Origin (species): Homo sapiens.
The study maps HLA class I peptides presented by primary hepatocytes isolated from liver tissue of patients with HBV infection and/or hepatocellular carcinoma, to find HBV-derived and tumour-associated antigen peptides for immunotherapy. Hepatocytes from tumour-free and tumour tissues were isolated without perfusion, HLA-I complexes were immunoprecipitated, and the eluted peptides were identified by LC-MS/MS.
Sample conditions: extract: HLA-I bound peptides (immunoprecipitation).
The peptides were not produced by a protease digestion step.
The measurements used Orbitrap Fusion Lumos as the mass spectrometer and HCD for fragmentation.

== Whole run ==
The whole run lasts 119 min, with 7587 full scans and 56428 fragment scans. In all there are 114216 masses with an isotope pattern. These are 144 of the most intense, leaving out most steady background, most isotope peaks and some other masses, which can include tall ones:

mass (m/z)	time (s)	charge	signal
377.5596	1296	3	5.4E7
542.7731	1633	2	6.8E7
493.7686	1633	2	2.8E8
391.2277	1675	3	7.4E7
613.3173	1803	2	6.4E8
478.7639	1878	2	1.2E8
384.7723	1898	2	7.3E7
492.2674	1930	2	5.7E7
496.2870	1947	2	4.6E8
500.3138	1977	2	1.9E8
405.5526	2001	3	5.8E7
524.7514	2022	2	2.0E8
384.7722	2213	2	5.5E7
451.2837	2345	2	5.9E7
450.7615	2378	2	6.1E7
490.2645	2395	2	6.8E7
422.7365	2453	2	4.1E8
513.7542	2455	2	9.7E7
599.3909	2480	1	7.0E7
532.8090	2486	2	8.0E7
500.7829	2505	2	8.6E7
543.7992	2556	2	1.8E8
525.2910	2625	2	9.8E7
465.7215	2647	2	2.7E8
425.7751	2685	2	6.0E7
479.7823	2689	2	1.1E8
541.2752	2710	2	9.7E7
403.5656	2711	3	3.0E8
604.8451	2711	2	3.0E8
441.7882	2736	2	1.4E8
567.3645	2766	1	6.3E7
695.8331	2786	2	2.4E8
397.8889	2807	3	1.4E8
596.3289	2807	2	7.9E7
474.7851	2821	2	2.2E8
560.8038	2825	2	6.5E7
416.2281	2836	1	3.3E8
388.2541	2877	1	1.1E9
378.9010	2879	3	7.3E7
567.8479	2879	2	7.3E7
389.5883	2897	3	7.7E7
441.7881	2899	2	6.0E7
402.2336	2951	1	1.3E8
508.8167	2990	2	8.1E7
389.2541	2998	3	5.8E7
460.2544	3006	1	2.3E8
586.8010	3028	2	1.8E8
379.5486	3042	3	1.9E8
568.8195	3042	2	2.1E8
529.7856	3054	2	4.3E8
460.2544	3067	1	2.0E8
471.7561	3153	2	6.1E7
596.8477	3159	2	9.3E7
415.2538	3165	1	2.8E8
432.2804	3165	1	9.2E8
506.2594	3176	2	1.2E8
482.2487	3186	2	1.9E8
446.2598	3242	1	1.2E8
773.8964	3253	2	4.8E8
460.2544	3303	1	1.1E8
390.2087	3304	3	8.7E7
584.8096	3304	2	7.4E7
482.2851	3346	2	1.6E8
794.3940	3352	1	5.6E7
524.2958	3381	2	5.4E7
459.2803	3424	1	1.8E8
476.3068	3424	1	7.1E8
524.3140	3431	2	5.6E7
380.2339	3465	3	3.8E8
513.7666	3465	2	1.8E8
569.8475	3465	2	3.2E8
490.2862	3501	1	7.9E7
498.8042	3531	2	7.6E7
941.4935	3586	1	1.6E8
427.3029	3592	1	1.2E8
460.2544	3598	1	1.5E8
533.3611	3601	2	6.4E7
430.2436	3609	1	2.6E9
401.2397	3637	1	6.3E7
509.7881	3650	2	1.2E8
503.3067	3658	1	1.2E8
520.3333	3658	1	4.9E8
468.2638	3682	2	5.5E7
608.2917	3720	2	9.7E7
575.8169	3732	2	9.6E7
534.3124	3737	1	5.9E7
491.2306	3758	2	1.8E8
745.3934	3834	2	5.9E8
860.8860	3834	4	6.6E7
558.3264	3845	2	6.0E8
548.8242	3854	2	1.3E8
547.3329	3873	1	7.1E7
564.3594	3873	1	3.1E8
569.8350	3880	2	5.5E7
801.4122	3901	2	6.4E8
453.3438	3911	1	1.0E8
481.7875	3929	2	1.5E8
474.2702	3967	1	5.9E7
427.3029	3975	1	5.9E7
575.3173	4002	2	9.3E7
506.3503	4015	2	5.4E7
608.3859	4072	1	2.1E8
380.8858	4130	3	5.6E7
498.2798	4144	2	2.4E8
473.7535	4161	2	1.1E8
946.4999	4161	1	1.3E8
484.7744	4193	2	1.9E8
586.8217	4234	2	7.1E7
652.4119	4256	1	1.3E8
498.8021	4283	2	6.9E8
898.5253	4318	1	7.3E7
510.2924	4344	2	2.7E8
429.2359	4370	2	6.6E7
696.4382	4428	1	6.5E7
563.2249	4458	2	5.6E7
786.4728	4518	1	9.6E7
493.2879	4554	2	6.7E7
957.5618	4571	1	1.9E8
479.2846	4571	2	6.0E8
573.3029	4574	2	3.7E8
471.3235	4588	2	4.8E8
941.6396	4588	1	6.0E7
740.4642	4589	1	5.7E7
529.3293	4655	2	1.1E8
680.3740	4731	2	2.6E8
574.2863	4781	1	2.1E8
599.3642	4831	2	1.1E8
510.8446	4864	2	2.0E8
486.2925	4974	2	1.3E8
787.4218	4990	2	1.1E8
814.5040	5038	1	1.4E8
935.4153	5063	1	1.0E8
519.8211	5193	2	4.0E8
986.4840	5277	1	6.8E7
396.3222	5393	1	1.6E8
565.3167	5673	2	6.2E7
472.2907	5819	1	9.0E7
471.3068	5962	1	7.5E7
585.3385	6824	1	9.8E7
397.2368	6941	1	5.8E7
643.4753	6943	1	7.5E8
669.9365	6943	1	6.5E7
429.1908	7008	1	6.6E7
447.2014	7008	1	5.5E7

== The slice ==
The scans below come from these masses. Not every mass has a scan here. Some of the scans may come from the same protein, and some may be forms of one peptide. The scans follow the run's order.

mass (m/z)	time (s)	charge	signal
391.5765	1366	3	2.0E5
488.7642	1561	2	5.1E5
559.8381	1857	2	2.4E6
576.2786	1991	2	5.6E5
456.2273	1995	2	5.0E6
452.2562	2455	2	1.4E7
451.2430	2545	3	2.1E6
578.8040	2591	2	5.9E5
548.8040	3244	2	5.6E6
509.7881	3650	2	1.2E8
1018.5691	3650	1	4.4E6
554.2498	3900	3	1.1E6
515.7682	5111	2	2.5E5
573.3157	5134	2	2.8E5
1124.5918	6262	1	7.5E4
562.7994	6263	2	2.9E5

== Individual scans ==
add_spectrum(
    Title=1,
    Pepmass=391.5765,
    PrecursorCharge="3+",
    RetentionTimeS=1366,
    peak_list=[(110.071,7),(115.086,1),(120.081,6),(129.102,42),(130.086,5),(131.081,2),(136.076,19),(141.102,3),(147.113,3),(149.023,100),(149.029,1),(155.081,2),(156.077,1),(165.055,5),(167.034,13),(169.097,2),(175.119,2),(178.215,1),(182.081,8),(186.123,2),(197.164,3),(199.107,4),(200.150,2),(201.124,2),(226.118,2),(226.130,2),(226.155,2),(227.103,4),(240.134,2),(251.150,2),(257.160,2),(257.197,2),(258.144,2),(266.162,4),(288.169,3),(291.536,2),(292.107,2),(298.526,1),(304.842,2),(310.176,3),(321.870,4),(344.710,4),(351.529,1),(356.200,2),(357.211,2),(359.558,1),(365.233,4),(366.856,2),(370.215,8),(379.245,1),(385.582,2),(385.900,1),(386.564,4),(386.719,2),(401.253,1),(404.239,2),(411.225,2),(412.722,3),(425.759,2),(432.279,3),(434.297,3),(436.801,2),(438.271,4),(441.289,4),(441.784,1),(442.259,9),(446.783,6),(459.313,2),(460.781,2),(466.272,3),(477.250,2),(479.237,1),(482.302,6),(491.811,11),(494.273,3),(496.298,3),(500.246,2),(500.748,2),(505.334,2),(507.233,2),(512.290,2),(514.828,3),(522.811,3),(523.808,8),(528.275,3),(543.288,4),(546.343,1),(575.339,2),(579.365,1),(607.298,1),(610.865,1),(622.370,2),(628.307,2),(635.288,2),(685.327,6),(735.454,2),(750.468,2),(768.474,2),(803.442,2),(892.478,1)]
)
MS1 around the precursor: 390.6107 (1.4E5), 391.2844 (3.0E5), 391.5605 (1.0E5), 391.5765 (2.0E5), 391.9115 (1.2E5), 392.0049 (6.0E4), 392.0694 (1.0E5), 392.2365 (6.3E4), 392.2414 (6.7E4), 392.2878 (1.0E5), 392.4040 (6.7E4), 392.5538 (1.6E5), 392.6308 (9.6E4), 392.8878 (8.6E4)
Interpreted peaks:
imm. H	110.07
imm. Y	136.08
y1	182.08
y4^2	288.17
y2	310.18
y5^2	344.71
precursor-NH3^3	385.90
b7^2	432.28
y3	438.27
y7^2	466.27
y8^2	522.81
b6	735.45
y6	803.44
Candidate sequences:
1. KIKDLHKKY (0.90)

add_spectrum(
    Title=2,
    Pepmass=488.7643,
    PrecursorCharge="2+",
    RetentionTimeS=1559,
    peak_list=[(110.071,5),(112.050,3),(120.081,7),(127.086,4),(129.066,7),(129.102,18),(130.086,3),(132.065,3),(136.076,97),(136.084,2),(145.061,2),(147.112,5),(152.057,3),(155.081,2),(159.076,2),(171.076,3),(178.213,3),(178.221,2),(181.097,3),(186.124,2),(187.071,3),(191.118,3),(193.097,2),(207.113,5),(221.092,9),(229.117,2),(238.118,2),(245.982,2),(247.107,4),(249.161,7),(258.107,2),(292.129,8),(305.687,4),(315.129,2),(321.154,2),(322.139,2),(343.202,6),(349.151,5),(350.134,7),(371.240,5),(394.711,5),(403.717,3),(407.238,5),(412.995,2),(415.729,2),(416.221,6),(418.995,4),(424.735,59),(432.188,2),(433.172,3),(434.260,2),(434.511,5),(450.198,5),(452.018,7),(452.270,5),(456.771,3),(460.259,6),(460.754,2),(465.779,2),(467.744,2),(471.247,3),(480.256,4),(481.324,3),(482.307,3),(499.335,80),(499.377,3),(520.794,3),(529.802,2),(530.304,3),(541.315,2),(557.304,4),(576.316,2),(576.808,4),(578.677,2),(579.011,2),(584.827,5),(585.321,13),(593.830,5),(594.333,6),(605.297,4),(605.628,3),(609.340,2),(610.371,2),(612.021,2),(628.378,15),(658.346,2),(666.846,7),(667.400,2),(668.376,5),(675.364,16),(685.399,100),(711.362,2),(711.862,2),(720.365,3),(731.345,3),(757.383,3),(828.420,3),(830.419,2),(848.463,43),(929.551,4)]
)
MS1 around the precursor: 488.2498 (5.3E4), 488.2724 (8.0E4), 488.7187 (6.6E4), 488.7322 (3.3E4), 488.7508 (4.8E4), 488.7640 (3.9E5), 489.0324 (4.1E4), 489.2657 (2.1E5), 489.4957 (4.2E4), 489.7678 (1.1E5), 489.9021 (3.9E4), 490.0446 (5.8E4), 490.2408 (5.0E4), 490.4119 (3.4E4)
Interpreted peaks:
b2	129.07
y1-H2O	129.10
y1-NH3	130.09
imm. Y	136.08
y1	147.11
int. GE-CO	159.08
int. GE	187.07
int. YG-CO	193.10
int. YG	221.09
b3	292.13
y5-H2O^2	305.69
a4	321.15
y6^2	343.20
b4	349.15
int. YGE	350.13
y7-H2O^2	415.73
y7-NH3^2	416.22
y7^2	424.74
precursor-NH3^2	480.26
y4-H2O	481.32
y4-NH3	482.31
y4	499.34
y5-H2O	610.37
y5	628.38
y6-NH3	668.38
y6	685.40
b7	731.35
b8	830.42
y7	848.46
Candidate sequences:
1. GAYGEPRVK (0.99)

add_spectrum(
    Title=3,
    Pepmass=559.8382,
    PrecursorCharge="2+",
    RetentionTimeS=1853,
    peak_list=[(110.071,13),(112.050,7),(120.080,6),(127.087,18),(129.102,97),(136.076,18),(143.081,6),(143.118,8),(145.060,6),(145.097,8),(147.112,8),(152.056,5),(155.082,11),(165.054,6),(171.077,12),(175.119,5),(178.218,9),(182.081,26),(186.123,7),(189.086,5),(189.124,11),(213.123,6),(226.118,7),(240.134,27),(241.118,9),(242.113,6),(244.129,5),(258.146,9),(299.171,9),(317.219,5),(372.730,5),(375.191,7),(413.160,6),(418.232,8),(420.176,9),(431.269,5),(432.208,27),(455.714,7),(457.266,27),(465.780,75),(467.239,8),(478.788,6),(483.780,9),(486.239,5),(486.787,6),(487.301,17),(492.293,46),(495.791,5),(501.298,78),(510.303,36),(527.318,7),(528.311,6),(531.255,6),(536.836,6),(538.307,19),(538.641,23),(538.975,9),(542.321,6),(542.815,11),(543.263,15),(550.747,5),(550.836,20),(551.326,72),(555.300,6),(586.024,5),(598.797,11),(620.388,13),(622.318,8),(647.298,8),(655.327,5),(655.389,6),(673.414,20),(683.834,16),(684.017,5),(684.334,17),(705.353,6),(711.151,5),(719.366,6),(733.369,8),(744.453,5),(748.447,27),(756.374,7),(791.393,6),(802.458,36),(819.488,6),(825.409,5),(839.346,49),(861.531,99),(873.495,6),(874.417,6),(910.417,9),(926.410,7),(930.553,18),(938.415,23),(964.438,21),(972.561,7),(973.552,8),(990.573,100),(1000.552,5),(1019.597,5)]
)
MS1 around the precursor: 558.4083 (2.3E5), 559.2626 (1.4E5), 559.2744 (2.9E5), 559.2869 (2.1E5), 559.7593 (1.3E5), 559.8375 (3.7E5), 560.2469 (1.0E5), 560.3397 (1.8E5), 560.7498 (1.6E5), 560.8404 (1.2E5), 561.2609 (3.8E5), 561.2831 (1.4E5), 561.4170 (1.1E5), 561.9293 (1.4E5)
Interpreted peaks:
imm. F	120.08
y2	189.12
b2-H2O	240.13
b2-NH3	241.12
b2	258.15
y3	317.22
y7^2	431.27
b7-NH3^2	457.27
b7^2	465.78
y8-H2O^2	486.79
b8-H2O^2	492.29
y8^2	495.79
b8^2	501.30
precursor-H2O^2	550.84
precursor-NH3^2	551.33
y5	620.39
b5	655.39
y6	748.45
b6	802.46
y7	861.53
b7	930.55
y8-H2O	972.56
y8-NH3	973.55
y8	990.57
Candidate sequences:
1. KELQRFKAV (0.99)

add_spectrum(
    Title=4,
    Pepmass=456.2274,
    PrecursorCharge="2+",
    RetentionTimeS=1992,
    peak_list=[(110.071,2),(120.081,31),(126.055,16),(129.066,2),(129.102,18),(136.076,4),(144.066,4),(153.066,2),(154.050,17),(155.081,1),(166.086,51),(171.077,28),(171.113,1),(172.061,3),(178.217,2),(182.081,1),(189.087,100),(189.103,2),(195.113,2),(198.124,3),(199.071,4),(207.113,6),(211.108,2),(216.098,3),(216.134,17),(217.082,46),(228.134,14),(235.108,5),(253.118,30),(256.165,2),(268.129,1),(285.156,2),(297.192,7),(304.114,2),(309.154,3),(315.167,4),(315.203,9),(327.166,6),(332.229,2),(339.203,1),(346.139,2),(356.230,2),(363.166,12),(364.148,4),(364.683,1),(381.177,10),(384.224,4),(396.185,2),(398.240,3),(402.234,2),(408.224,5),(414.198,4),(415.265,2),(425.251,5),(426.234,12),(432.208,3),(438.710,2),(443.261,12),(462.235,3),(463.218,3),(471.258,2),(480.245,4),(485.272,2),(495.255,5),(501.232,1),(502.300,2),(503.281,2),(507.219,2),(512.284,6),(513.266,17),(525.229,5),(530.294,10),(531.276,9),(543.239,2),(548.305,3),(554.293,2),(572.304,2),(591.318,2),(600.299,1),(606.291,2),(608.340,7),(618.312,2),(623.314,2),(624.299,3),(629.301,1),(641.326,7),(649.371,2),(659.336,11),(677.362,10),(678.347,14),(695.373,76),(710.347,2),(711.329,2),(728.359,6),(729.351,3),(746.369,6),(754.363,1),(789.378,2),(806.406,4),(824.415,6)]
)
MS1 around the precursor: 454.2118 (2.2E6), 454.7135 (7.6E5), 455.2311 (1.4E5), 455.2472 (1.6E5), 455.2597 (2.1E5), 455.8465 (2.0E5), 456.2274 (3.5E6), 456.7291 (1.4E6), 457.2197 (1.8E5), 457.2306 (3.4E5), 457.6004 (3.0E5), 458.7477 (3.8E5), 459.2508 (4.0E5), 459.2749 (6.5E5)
Interpreted peaks:
imm. F	120.08
y1	166.09
a2	189.09
int. SK-H2O	198.12
b2-H2O	199.07
int. QS	216.10
int. SK	216.13
b2	217.08
int. VQ	228.13
y2-H2O	235.11
y2	253.12
int. SKV-H2O	297.19
b3	304.11
int. VQS	315.17
int. SKV	315.20
int. KVQ	356.23
y3-H2O	363.17
y3-NH3	364.15
b7-H2O^2	364.68
y3	381.18
b4-H2O	414.20
b4	432.21
int. SKVQ	443.26
y4-H2O	462.24
y4-NH3	463.22
y4	480.25
a5	503.28
b5-H2O	513.27
b5	531.28
y5-NH3	591.32
y5	608.34
b6-H2O	641.33
b6	659.34
y6-H2O	677.36
y6-NH3	678.35
y6	695.37
b7-H2O	728.36
b7	746.37
y7-H2O	806.41
y7	824.42
Candidate sequences:
1. SESKVQSF (0.99)

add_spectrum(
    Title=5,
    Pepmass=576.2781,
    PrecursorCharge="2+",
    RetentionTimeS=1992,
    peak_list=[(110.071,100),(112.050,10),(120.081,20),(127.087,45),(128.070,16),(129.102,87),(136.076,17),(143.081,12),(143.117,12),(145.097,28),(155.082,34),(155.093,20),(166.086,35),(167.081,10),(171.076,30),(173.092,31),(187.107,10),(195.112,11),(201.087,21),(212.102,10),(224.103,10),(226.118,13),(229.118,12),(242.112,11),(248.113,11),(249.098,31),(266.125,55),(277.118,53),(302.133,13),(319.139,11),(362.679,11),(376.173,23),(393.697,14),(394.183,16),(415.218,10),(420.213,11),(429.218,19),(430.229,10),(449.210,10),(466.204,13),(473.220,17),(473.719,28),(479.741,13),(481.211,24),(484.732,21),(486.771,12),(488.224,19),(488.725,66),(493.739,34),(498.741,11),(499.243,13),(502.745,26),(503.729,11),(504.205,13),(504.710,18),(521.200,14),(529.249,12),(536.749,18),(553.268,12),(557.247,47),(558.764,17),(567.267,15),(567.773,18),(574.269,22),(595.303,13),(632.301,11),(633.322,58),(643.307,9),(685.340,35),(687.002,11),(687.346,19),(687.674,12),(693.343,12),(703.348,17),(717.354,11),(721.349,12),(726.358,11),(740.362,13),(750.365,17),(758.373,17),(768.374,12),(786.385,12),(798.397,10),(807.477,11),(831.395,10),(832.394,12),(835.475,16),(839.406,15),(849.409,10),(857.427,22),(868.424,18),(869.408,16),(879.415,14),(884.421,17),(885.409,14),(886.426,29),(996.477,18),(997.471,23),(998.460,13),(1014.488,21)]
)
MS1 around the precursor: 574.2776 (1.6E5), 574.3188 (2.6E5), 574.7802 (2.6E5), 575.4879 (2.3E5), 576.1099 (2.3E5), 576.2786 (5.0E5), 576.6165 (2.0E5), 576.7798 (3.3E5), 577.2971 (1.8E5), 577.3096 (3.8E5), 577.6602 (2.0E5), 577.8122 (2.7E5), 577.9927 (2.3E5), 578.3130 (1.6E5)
Interpreted peaks:
imm. H	110.07
imm. F	120.08
imm. Y	136.08
int. TA-CO	145.10
int. TA-H2O	155.08
y1	166.09
int. TA	173.09
int. AE	201.09
b2-H2O	248.11
b2-NH3	249.10
b2	266.13
y2-H2O	277.12
int. TAE	302.13
b3-H2O	376.17
b6^2	393.70
b3	394.18
b7-H2O^2	420.21
b7^2	429.22
int. KTAE	430.23
b8-H2O^2	484.73
b8^2	493.74
y8-H2O^2	498.74
y8-H2O^2+i	499.24
a4	529.25
b4	557.25
precursor-H2O^2	567.27
precursor-H2O^2+i	567.77
y5	595.30
b5	685.34
y6-H2O	740.36
y6	758.37
b6-H2O	768.37
b6	786.39
b7-H2O	839.41
b7	857.43
y7-H2O	868.42
y7-NH3	869.41
y7	886.43
y8-H2O	996.48
y8-NH3	997.47
y8	1014.49
Candidate sequences:
1. HQQYKTAEF (0.99)

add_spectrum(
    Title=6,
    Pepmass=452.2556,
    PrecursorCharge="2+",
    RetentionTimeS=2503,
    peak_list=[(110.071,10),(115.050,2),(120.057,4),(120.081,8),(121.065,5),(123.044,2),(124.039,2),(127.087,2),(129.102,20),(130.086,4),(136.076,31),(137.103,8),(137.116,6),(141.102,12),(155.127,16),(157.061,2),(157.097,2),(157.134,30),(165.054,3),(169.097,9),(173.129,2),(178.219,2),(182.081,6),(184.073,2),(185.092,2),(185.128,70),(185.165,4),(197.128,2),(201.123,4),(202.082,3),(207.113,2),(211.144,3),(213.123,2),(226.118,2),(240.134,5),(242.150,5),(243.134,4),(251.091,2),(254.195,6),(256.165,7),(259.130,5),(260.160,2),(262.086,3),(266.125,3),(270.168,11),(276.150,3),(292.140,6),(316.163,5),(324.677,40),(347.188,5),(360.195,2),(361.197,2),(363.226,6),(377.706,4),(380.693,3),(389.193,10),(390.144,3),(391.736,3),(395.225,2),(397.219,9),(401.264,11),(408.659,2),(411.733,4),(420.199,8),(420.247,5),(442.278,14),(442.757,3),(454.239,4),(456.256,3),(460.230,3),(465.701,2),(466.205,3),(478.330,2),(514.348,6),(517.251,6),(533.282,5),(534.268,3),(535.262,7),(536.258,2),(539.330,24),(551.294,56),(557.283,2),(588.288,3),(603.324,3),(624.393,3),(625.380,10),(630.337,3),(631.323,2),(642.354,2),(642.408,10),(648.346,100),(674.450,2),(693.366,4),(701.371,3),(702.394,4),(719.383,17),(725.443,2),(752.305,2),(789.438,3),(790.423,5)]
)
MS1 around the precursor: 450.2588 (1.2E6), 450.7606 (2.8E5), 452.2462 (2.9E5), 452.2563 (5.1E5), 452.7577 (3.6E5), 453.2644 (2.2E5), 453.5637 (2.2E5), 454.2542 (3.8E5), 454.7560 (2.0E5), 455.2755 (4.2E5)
Interpreted peaks:
imm. H	110.07
int. AP-CO	141.10
a2	157.13
int. AP	169.10
b2	185.13
int. AAP	240.13
y2-H2O	242.15
y2-NH3	243.13
b3	256.17
y2	260.16
int. HQ	266.13
y5^2	276.15
int. PGH	292.14
y6-NH3^2	316.16
y6^2	324.68
y7^2	360.20
b8-H2O^2	377.71
int. PPGH	389.19
y3	397.22
int. PGHQ	420.20
y4	454.24
int. PPGHQ	517.25
y5-NH3	534.27
y5	551.29
y6-NH3	631.32
y6	648.35
y7	719.38
y8	790.42
Candidate sequences:
1. LAAPPGHQL (0.99)

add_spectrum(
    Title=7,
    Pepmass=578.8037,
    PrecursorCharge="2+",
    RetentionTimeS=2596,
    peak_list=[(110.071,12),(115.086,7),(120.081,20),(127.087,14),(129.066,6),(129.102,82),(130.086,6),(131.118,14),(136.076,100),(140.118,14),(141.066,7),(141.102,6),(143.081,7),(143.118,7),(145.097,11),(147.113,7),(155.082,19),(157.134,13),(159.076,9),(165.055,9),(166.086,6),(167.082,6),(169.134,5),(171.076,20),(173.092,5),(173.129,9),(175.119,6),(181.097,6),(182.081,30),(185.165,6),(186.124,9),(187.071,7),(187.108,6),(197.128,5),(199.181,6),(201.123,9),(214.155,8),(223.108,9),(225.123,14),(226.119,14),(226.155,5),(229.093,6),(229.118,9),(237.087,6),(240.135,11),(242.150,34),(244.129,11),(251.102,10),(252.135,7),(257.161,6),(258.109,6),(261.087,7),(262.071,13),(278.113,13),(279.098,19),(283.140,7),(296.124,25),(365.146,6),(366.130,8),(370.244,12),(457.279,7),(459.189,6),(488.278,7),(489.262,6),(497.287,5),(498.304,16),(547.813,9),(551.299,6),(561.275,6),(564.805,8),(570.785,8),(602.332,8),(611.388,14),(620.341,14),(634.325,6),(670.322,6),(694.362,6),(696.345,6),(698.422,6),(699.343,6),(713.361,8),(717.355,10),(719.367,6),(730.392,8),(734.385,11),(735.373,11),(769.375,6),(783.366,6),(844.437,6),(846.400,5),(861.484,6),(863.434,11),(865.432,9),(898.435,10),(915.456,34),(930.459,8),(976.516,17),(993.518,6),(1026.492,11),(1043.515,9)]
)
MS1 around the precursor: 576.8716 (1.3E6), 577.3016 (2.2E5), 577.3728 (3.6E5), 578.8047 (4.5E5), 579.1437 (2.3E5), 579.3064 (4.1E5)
Interpreted peaks:
imm. Y	136.08
y1	182.08
a2	214.16
b2-NH3	225.12
b2	242.15
y2-H2O	278.11
y2-NH3	279.10
y2	296.12
int. SYN	365.15
b3	370.24
int. KQIS	457.28
y3	459.19
b4	498.30
b5	611.39
b6	698.42
b7	861.48
y7-NH3	898.44
y7	915.46
y8-NH3	1026.49
y8	1043.52
Candidate sequences:
1. IQKQISYNY (0.99)

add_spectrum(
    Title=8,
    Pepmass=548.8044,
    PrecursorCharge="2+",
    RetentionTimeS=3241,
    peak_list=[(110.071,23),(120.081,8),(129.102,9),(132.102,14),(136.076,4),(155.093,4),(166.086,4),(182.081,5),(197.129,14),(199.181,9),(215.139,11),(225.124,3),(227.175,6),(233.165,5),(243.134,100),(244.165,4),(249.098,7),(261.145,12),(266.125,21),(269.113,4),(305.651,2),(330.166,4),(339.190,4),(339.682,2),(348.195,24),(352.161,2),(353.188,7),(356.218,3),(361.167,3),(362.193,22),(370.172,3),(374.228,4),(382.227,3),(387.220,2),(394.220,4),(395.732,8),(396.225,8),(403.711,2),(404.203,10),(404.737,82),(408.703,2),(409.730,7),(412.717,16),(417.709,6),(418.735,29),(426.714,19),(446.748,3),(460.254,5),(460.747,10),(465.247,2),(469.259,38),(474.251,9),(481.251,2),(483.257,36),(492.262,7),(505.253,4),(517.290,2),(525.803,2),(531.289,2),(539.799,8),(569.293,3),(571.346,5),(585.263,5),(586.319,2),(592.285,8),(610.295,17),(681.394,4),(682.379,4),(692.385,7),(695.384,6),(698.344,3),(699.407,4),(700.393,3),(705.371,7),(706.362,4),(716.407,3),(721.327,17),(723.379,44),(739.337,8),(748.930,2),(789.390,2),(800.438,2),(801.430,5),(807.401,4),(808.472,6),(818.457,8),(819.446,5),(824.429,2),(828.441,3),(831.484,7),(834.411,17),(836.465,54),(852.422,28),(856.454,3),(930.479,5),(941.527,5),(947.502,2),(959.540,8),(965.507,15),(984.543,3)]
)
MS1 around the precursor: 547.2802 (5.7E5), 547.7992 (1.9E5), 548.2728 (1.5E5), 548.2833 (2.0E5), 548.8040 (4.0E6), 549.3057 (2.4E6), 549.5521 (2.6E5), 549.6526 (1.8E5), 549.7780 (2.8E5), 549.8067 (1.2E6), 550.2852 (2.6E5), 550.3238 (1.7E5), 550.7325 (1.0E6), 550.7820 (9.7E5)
Interpreted peaks:
imm. H	110.07
y1	132.10
int. LL-CO	199.18
int. LL	227.18
y2-H2O	243.13
b2-NH3	249.10
y2	261.15
b2	266.13
b5^2	305.65
int. SEL	330.17
b6-H2O^2	353.19
y3-H2O	356.22
b6^2	362.19
y3	374.23
b3	394.22
b7-H2O^2	409.73
b7^2	418.74
b8-H2O^2	474.25
b4	481.25
b8^2	483.26
precursor-H2O^2	539.80
b5-H2O	592.29
b5	610.30
a6	695.38
b6-H2O	705.37
b6	723.38
a7	808.47
b7-H2O	818.46
y7	831.48
b7	836.47
y8-H2O	941.53
b8-H2O	947.50
y8	959.54
b8	965.51
Candidate sequences:
1. HQKSELLEL (0.99)

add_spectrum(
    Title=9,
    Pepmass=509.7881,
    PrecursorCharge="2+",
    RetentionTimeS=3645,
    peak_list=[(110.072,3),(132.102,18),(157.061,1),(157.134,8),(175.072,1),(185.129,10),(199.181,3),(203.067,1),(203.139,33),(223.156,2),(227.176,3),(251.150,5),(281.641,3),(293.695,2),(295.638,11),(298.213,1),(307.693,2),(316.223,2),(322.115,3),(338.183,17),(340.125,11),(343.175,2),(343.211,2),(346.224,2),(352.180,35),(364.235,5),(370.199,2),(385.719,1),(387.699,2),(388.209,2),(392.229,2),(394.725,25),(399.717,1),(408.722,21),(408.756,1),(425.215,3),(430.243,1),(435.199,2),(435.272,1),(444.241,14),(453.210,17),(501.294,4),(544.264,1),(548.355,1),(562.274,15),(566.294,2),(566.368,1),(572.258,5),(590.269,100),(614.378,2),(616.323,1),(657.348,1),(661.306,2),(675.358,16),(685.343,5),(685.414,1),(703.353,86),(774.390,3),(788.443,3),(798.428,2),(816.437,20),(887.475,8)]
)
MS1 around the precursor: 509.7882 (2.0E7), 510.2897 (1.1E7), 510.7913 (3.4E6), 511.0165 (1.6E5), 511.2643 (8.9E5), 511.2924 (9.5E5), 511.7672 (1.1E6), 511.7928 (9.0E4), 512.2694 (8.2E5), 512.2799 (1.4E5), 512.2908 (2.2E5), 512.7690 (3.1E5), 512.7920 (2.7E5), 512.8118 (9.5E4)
Interpreted peaks:
imm. H	110.07
y1	132.10
a2	175.07
y2-H2O	185.13
int. II-CO	199.18
b2	203.07
y2	203.14
int. HI-CO	223.16
int. II	227.18
int. HI	251.15
b5^2	295.64
y3-H2O	298.21
y3	316.22
b3-H2O	322.12
b3	340.13
b6-H2O^2	343.18
b6^2	352.18
int. IHI	364.24
int. HIH	388.21
b7-H2O^2	399.72
b7^2	408.72
y7^2	408.76
a4	425.22
b4-H2O	435.20
int. HIIA	435.27
b8^2	444.24
b4	453.21
int. HIHI	501.29
a5	562.27
y5	566.37
b5-H2O	572.26
b5	590.27
a6	675.36
b6-H2O	685.34
b6	703.35
a7	788.44
b7-H2O	798.43
b7	816.44
b8	887.48
Candidate sequences:
1. SDHIHIIAL (0.99)

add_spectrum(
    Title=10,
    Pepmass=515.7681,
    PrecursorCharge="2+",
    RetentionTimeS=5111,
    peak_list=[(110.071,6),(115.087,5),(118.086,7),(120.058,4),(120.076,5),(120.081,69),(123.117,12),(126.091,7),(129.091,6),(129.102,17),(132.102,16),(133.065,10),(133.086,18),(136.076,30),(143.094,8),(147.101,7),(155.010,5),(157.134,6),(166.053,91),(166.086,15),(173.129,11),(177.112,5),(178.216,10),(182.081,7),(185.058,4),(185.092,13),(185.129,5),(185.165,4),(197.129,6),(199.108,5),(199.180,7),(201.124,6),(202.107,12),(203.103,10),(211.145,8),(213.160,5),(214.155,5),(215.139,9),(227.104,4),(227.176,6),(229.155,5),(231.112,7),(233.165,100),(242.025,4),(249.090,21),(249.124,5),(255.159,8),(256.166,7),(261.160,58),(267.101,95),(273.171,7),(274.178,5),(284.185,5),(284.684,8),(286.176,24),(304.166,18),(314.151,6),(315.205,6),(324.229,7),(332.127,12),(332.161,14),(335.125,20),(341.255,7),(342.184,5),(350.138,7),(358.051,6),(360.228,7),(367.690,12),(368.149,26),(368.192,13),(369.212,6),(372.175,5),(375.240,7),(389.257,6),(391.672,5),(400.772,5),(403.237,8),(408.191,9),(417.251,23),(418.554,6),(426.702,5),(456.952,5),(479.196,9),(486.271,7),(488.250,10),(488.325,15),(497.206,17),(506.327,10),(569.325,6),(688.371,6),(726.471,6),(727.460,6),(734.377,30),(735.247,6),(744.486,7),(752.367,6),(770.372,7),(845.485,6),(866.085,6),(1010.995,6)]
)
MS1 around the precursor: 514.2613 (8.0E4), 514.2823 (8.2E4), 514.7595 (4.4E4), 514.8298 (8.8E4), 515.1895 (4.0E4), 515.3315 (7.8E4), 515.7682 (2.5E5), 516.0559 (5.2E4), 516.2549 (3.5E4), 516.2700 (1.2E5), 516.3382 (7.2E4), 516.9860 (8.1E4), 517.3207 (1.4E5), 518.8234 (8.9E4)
Interpreted peaks:
imm. F	120.08
y1	166.05
int. LV-CO	185.17
y2-CH4SO	203.10
int. LV	213.16
int. FT-H2O	231.11
a2	233.17
y2-H2O	249.09
int. FT	249.12
int. VGV	256.17
b2	261.16
y2	267.10
int. GVF	304.17
y3-H2O	350.14
b3	360.23
y3	368.15
a4	389.26
int. VGVF	403.24
b4	417.25
y4-H2O	497.21
y7-H2O	752.37
y7	770.37
Candidate sequences:
1. FLVGVFTTM(+15.99) (0.99)

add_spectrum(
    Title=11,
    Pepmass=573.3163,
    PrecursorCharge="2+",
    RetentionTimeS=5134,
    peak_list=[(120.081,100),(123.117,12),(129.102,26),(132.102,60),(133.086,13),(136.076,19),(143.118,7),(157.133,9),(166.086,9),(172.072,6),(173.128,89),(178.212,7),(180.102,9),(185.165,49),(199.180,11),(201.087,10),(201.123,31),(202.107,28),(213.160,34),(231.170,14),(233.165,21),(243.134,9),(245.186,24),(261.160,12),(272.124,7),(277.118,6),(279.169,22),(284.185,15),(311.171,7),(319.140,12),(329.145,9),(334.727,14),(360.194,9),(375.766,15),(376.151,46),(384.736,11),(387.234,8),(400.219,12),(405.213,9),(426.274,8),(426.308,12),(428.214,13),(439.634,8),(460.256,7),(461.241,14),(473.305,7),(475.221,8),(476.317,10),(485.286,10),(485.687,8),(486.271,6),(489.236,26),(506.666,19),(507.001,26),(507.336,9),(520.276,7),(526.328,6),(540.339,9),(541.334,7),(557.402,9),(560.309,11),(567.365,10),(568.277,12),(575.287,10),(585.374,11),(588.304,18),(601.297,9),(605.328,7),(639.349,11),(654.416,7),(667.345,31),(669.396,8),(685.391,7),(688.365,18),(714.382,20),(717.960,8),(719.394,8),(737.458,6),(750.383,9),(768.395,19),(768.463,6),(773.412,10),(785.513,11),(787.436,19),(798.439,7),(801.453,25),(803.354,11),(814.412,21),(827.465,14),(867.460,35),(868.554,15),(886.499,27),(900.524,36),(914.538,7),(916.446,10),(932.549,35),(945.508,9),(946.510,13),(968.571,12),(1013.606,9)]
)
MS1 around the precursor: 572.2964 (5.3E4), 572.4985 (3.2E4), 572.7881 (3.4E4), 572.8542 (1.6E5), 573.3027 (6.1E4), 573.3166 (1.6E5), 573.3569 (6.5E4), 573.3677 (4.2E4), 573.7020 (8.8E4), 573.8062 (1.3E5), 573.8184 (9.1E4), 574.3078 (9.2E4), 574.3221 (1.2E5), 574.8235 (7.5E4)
Interpreted peaks:
imm. F	120.08
y1	132.10
imm. Y	136.08
a2	173.13
b2	201.12
y2-H2O	261.16
y2	279.17
int. FEK	405.21
int. EKYV	520.28
int. FEKY	568.28
b5-NH3	588.30
b5	605.33
y5	669.40
b6-H2O	750.38
b6	768.40
y6	798.44
b7	867.46
y7	945.51
Candidate sequences:
1. SLFEKYVFI (0.99)
Probably co-isolated: VLM(+15.99)DLKALLL (2+, m/z 572.85): b2 213.16, y2 245.19, b3 360.19, b4 475.22, y5 557.40, y7 785.51, b7 787.44, b8 900.52, y8 932.55, b9 1013.61

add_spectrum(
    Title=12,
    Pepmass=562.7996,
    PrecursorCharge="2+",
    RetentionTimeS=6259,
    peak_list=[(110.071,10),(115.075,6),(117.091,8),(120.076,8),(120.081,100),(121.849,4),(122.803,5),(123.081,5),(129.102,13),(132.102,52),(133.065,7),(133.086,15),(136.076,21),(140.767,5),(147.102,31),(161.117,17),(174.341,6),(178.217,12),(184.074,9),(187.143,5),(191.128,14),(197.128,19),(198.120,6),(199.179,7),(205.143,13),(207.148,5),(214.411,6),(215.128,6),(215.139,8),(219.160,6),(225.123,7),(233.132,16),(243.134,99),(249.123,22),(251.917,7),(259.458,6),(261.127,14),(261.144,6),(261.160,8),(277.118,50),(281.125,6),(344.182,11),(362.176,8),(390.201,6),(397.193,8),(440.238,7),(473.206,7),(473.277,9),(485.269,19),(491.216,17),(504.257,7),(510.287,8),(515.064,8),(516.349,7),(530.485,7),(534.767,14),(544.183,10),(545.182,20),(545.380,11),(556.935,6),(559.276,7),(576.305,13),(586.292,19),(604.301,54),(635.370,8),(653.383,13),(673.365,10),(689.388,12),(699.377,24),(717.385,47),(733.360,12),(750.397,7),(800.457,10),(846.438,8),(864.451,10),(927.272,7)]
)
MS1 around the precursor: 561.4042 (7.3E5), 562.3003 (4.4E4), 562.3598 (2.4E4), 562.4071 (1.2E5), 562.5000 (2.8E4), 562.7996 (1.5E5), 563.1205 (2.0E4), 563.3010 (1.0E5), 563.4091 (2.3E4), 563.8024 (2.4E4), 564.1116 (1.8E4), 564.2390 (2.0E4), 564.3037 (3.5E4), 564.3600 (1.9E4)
Interpreted peaks:
imm. F	120.08
y1	132.10
int. LT-CO	187.14
b2-CH4SO	197.13
int. LT	215.14
a2	233.13
y2-H2O	243.13
int. FE-CO	249.12
b2	261.13
y2	261.14
int. LF	261.16
int. FE	277.12
int. LTE	344.18
b3	362.18
y3-H2O	390.20
b4-H2O	473.21
b4	491.22
a5	576.31
b5-H2O	586.29
b5	604.30
b6-CH4SO	653.38
a6	689.39
b6-H2O	699.38
b6	717.39
b7-CH4SO	800.46
b7-H2O	846.44
b7	864.45
Candidate sequences:
1. M(+15.99)LTELLFEL (0.99)

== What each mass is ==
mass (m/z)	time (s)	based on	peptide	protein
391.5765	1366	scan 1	KIKDLHKKY	OTUB1
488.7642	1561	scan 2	GAYGEPRVK	DHCR24
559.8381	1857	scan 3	KELQRFKAV	OTUB1
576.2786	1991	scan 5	HQQYKTAEF	EPSTI1
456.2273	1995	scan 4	SESKVQSF	FAM114A1
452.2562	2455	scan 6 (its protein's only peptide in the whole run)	LAAPPGHQL	AHSG (rests on one peptide)
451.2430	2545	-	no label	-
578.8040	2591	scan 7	IQKQISYNY	SERBP1
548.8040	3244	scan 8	HQKSELLEL	EPSTI1
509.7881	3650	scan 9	SDHIHIIAL	OTUB1
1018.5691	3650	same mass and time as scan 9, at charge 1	SDHIHIIAL	OTUB1
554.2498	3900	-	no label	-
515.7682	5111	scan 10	FLVGVFTTM(+15.99)	TRANK1
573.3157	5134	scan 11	SLFEKYVFI	TRANK1
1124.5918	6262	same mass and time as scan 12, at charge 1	M(+15.99)LTELLFEL	FAM114A1
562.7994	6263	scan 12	M(+15.99)LTELLFEL	FAM114A1

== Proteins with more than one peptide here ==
- Scans 1, 3 and 9: 3 peptides of Ubiquitin thioesterase OTUB1 (OTUB1, Q96FW1). These scans cover residues 71-79, 109-117 and 215-223 of its 271 residues.
- Scans 4 and 12: 2 peptides of Protein NOXP20 (FAM114A1, Q8IWE2). These scans cover residues 312-319 and 368-376 of its 563 residues.
- Scans 5 and 8: 2 peptides of Epithelial-stromal interaction protein 1 (EPSTI1, Q96J88). These scans cover residues 185-193 and 256-264 of its 318 residues.
- Scans 10 and 11: 2 peptides of TPR and ankyrin repeat-containing protein 1 (TRANK1, O15050). These scans cover residues 91-99 and 165-173 of its 2925 residues.